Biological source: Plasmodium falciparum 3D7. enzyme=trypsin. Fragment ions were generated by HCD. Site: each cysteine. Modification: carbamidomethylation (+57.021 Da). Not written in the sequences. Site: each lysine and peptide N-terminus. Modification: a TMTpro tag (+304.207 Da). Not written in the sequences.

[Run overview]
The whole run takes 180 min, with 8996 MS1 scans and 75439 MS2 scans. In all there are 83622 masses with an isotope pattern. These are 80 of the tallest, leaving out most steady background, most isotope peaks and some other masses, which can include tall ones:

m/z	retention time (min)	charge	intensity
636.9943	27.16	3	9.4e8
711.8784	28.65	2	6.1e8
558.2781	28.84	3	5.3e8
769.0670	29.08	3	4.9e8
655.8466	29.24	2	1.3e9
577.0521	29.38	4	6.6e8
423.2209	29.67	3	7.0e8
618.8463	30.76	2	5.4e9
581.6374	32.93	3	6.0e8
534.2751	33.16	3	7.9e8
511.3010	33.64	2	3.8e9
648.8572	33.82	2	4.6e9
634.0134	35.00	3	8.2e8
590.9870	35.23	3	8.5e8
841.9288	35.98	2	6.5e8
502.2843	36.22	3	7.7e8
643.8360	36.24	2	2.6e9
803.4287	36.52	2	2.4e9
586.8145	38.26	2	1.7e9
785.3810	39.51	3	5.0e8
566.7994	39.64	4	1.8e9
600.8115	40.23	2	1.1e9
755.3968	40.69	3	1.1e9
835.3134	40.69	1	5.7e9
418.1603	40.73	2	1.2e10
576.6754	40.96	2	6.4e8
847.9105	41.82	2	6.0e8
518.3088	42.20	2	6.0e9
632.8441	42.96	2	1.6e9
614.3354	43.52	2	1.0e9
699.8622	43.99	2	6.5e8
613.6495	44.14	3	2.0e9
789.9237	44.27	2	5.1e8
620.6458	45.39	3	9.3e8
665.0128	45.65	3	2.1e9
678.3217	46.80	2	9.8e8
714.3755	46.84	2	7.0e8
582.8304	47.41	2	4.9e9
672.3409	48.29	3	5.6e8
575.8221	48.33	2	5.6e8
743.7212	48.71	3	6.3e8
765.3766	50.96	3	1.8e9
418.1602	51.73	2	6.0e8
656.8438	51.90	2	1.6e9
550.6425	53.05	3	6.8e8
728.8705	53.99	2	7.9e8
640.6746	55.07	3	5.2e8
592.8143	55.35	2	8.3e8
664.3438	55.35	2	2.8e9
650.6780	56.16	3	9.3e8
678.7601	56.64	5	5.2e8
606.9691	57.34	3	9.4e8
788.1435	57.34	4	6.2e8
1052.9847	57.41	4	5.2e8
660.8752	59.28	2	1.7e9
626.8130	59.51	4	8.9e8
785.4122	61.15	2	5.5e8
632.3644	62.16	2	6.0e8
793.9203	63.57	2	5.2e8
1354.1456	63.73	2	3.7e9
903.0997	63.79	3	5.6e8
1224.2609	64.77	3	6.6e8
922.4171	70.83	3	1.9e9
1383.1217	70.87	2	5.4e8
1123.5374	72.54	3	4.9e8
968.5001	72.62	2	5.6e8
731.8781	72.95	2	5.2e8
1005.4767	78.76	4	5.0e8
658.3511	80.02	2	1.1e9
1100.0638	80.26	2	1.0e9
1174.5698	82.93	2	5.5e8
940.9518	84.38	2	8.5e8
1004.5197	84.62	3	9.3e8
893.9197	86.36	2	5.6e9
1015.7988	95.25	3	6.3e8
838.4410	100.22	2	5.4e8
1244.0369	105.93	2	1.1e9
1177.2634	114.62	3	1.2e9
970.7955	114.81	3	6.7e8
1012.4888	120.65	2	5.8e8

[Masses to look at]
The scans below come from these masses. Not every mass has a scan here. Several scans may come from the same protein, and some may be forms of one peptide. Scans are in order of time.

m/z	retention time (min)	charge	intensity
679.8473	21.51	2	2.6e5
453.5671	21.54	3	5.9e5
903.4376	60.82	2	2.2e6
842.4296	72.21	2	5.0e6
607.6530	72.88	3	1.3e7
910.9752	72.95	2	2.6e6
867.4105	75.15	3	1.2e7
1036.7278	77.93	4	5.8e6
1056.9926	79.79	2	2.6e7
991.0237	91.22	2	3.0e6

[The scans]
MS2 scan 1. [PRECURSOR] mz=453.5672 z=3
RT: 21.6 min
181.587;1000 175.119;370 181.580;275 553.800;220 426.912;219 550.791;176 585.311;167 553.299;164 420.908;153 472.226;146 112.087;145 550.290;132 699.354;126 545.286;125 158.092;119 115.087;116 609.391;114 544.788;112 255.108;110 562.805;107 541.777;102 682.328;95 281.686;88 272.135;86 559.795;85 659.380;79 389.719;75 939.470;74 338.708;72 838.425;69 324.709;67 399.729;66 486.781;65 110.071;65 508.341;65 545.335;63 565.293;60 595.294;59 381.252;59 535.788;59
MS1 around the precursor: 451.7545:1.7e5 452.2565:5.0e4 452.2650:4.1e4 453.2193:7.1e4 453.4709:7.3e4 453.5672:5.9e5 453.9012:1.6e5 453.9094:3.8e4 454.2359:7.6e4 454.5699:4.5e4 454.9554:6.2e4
Matched peaks:
175.119: y1 +R
281.686: b2++ +TR
338.708: b3++ +N
158.092: y1-NH3
272.135: y2-NH3
472.226: y4-H3PO4
585.311: y5-H3PO4
699.354: y6-H3PO4
545.335: b2-NH3
659.380: b3-NH3
939.470: b5-NH3
486.781: b6-H3PO4++
420.908: precursor-H3PO4+++
112.087: imm. R-NH3
Proposed peptide: TRNIS(ph)NNR
Match probability: 95%

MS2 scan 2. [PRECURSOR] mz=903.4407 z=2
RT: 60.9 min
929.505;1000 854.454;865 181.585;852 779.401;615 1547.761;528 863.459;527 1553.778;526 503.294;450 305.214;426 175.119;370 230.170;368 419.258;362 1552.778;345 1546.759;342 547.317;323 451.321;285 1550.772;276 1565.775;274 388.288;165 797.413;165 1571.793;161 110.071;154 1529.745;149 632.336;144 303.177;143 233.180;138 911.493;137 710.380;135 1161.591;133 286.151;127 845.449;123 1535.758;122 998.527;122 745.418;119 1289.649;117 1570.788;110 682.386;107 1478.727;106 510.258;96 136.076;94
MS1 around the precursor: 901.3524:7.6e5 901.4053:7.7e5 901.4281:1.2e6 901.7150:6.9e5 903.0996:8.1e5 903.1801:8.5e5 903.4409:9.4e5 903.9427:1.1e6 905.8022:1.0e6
Matched peaks:
175.119: y1 +R
303.177: y2 +Q
503.294: y4 +TV
632.336: y5 +E
745.418: y6 +L
929.505: y8 +PS
419.258: b1 +N
547.317: b2 +Q
710.380: b3 +Y
286.151: y2-NH3
911.493: y8-H2O
998.527: y9-H3PO4
1161.591: y10-H3PO4
1289.649: y11-H3PO4
779.401: b4-H3PO4
682.386: a3
854.454: precursor-H3PO4++
136.076: imm. Y
305.214: tag ion
Proposed peptide: NQYS(ph)PSLETVQR
Match probability: 80%
Lower-ranked matches: NQYSPS(ph)LETVQR, 15%

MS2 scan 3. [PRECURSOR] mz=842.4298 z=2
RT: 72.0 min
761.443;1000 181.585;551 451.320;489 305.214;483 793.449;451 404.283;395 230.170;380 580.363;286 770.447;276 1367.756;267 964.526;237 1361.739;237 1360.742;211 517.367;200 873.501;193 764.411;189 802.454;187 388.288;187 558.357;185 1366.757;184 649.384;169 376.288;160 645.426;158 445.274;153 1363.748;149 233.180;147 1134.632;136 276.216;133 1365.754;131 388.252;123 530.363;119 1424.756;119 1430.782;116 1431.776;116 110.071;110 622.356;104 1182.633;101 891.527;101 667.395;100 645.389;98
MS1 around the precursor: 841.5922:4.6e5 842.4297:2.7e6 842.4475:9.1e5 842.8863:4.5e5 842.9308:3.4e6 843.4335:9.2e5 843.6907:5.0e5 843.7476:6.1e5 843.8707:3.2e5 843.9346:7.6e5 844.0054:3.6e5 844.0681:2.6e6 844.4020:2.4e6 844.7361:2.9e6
Matched peaks:
451.320: y1 +K
580.363: y2 +E
622.356: b3 +M(ox)GI
649.384: y3-H3PO4
764.411: y4-H3PO4
964.526: y6-H3PO4
1134.632: y8-H3PO4
445.274: b2-CH4SO
558.357: b3-CH4SO
645.389: b4-CH4SO
873.501: b6-CH4SO
793.449: precursor-H3PO4++
305.214: tag ion
Proposed peptide: M(ox)GISLDS(ph)EK
Match probability: 50%
Lower-ranked matches: M(ox)GIS(ph)LDSEK, 45%

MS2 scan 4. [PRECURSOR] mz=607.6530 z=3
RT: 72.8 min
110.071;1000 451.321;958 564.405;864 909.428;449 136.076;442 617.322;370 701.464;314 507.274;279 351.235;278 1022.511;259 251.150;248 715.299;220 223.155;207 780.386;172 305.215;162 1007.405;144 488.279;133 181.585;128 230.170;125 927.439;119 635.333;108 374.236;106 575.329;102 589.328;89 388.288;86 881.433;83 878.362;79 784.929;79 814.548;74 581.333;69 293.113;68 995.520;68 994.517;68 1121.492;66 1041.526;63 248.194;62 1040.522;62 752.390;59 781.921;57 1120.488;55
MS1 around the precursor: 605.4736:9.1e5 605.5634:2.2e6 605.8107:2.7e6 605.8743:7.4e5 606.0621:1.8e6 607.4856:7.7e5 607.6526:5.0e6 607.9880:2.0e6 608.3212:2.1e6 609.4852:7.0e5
Matched peaks:
451.321: y1 +K
564.405: y2 +L
701.464: y3 +H
351.235: y3++
814.548: y4 +L
715.299: b3 +S(ph)NE
878.362: b4 +Y
1007.405: b5 +E
1120.488: b6 +L
488.279: b2-H3PO4
617.322: b3-H3PO4
780.386: b4-H3PO4
909.428: b5-H3PO4
1022.511: b6-H3PO4
223.155: int(LH-CO)
251.150: int(LH)
293.113: int(EY)
110.071: imm. H
136.076: imm. Y
305.215: tag ion
1121.492: b6 M+1
Proposed peptide: S(ph)NEYELHLK
Match probability: 99%

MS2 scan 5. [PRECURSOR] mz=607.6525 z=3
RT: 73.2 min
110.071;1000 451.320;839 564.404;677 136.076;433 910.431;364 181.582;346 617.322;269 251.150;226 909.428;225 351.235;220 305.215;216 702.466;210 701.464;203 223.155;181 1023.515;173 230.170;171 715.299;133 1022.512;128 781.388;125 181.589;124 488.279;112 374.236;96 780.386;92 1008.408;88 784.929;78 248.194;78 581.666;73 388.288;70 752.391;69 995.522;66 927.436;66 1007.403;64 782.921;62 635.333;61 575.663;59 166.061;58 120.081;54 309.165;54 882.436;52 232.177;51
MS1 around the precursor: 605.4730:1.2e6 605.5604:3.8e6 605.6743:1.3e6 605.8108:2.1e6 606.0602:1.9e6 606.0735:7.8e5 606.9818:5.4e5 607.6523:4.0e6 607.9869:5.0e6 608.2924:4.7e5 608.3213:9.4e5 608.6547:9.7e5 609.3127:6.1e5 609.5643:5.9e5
The same precursor as scan 4 and at about the same time. Recurring here: scan 4's b3, b5, y1, y2, y3 and y3++.
Matched peaks:
451.320: y1 +K
564.404: y2 +L
701.464: y3 +H
351.235: y3++
715.299: b3 +S(ph)NE
1007.403: b5 +YE
488.279: b2-H3PO4
617.322: b3-H3PO4
780.386: b4-H3PO4
909.428: b5-H3PO4
1022.512: b6-H3PO4
223.155: int(LH-CO)
251.150: int(LH)
110.071: imm. H
136.076: imm. Y
305.215: tag ion
Proposed peptide: S(ph)NEYELHLK
Match probability: 99%

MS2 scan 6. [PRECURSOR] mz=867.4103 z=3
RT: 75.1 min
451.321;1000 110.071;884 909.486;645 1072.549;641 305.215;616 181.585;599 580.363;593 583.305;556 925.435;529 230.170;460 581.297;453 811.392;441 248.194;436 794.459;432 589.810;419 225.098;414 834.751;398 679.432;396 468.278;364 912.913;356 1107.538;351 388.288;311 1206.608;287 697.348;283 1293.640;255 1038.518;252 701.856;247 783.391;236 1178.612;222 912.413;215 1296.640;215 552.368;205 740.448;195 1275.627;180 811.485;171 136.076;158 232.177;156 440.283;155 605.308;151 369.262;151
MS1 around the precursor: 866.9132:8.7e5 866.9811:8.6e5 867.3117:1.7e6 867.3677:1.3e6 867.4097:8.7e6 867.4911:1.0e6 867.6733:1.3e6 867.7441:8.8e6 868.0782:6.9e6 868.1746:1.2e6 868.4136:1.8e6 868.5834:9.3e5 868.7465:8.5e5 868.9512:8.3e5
Matched peaks:
451.321: y1 +K
580.363: y2 +E
679.432: y3 +V
794.459: y4 +D
909.486: y5 +D
1072.549: y6 +Y
605.308: y7++ +H
1296.640: y8 +S
468.278: b1 +Y
583.305: b2 +D
697.348: b3 +N
811.392: b4 +N
925.435: b5 +N
1038.518: b6 +L
1107.538: b7-H3PO4
1206.608: b8-H3PO4
1293.640: b9-H3PO4
912.413: b13-H3PO4++
440.283: a1
834.751: precursor-H3PO4+++
225.098: int(SH)
110.071: imm. H
136.076: imm. Y
305.215: tag ion
912.913: b13-H3PO4++ M+1
Proposed peptide: YDNNNLS(ph)VSHYDDVEK
Match probability: 98%

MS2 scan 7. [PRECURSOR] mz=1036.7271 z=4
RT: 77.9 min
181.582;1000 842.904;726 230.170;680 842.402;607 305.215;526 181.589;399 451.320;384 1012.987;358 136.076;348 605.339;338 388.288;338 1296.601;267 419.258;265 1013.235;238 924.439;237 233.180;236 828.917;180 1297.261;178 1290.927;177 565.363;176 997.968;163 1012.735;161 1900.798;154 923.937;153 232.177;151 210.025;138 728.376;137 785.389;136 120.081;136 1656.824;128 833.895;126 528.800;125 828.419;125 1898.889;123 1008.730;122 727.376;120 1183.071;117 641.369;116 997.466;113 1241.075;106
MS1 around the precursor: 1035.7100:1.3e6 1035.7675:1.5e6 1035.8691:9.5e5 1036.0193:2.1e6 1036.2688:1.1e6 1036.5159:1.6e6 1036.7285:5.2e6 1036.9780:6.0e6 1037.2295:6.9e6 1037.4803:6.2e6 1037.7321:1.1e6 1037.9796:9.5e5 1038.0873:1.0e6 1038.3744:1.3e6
Matched peaks:
451.320: y1 +K
565.363: y2 +N
828.419: y11++
419.258: b1 +N
605.339: b5++
727.376: b7++ +ED
842.402: b9++ +DD
923.937: b10++ +Y
997.466: b11++ +F
833.895: b9-NH3++
120.081: imm. F
136.076: imm. Y
305.215: tag ion
828.917: y11++ M+1
842.904: b9++ M+1
924.439: b10++ M+1
997.968: b11++ M+1
Proposed peptide: NKNEDEDDDYFVS(ph)NDNEVEEYGRNNK
Match probability: 80%
Lower-ranked matches: NKNEDEDDDYFVSNDNEVEEY(ph)GRNNK, 10%

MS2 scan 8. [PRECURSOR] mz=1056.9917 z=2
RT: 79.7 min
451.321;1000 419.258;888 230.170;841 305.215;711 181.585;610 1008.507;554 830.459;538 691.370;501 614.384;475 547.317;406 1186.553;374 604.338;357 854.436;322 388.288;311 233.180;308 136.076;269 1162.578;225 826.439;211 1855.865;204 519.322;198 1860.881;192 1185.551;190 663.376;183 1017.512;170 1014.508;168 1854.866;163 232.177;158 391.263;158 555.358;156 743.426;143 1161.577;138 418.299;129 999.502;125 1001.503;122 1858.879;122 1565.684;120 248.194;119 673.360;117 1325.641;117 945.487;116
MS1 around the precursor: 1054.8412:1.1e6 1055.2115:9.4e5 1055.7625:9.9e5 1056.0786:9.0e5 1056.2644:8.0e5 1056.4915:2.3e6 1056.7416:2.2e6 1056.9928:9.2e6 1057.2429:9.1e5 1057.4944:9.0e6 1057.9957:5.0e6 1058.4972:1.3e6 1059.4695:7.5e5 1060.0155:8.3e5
Matched peaks:
451.321: y1 +K
614.384: y2 +Y
743.426: y3 +E
830.459: y4 +S
945.487: y5 +D
419.258: b1 +N
547.317: b2 +Q
604.338: b3 +G
691.370: b4 +S
854.436: b5 +Y
1001.503: b6 +F
1014.508: y6-H3PO4
1161.577: y7-H3PO4
673.360: b4-H2O
1185.551: b8-H3PO4
391.263: a1
519.322: a2
663.376: a4
826.439: a5
136.076: imm. Y
305.215: tag ion
Proposed peptide: NQGSYFS(ph)DSEYK
Match probability: 99%

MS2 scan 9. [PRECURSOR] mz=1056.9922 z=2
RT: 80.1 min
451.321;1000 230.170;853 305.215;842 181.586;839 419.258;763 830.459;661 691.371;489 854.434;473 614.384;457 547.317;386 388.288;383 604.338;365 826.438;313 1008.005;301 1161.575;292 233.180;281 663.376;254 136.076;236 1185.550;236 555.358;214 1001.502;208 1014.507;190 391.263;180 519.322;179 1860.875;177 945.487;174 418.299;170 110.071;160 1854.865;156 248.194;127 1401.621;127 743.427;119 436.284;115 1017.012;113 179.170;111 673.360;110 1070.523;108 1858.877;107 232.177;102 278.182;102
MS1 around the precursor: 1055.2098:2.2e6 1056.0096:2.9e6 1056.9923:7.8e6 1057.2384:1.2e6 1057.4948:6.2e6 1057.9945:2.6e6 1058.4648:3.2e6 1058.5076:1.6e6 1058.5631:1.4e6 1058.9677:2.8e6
The same precursor as scan 8 and at about the same time. The peaks in common include that scan's b4, b5, b6, y1, y2, y3, y4 and y5.
Matched peaks:
451.321: y1 +K
614.384: y2 +Y
743.427: y3 +E
830.459: y4 +S
945.487: y5 +D
419.258: b1 +N
547.317: b2 +Q
604.338: b3 +G
691.371: b4 +S
854.434: b5 +Y
1001.502: b6 +F
1014.507: y6-H3PO4
1161.575: y7-H3PO4
673.360: b4-H2O
1070.523: b7-H3PO4
1185.550: b8-H3PO4
1401.621: b10-H3PO4
391.263: a1
519.322: a2
663.376: a4
826.438: a5
1008.005: precursor-H3PO4++
136.076: imm. Y
305.215: tag ion
Proposed peptide: NQGSYFS(ph)DSEYK
Match probability: 99%

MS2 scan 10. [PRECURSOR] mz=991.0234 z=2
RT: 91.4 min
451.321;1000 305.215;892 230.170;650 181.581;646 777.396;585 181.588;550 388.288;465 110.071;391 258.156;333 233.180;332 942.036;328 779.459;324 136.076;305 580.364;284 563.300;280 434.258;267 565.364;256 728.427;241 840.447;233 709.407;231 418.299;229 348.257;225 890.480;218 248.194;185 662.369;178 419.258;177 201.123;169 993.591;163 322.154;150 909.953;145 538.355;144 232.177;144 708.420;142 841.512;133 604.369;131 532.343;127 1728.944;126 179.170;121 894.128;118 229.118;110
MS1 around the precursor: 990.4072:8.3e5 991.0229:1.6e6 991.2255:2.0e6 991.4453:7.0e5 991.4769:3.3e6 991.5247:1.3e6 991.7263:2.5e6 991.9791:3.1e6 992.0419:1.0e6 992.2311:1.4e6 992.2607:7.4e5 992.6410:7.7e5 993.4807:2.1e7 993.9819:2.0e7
Matched peaks:
451.321: y1 +K
538.355: y2 +S
434.258: b1 +E
563.300: b2 +E
662.369: b3 +V
777.396: b4 +D
890.480: b5 +L
708.420: y4-H3PO4
779.459: y5-H3PO4
993.591: y7-H3PO4
942.036: precursor-H3PO4++
305.215: tag ion
Proposed peptide: EEVDLTLAS(ph)TSK
Match probability: 70%
Lower-ranked matches: EEVDLTLAST(ph)SK, 25%

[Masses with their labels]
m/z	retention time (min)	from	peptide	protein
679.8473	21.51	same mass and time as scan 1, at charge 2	TRNIS(ph)NNR	non-specific serine/threonine protein kinase (O77385)
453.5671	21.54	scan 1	TRNIS(ph)NNR	non-specific serine/threonine protein kinase (O77385)
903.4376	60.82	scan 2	NQYS(ph)PSLETVQR (site uncertain)	non-specific serine/threonine protein kinase (O77385)
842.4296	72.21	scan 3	M(ox)GISLDS(ph)EK (site uncertain)	Uncharacterized protein (A0A5K1K8L4)
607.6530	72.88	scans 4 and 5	S(ph)NEYELHLK	DUF4211 domain-containing protein (A0A5K1K8N6)
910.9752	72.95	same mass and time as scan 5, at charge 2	S(ph)NEYELHLK	DUF4211 domain-containing protein (A0A5K1K8N6)
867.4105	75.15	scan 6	YDNNNLS(ph)VSHYDDVEK	non-specific serine/threonine protein kinase (O77385)
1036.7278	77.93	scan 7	NKNEDEDDDYFVS(ph)NDNEVEEYGRNNK (site uncertain)	DUF4211 domain-containing protein (A0A5K1K8N6)
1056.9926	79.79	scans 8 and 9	NQGSYFS(ph)DSEYK	DUF4211 domain-containing protein (A0A5K1K8N6)
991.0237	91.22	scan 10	EEVDLTLAS(ph)TSK (site uncertain)	DUF4211 domain-containing protein (A0A5K1K8N6)

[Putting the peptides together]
- Scans 1, 2 and 6: 3 peptides of non-specific serine/threonine protein kinase (PF3D7_0317200, O77385). These scans cover residues 177-184, 624-639 and 994-1005 of its 1553 residues.
- Scans 4, 5, 7, 8, 9 and 10: 4 peptides of DUF4211 domain-containing protein (PF3D7_1357400, A0A5K1K8N6). These scans cover residues 397-408, 415-423, 523-548 and 624-635 of its 1179 residues.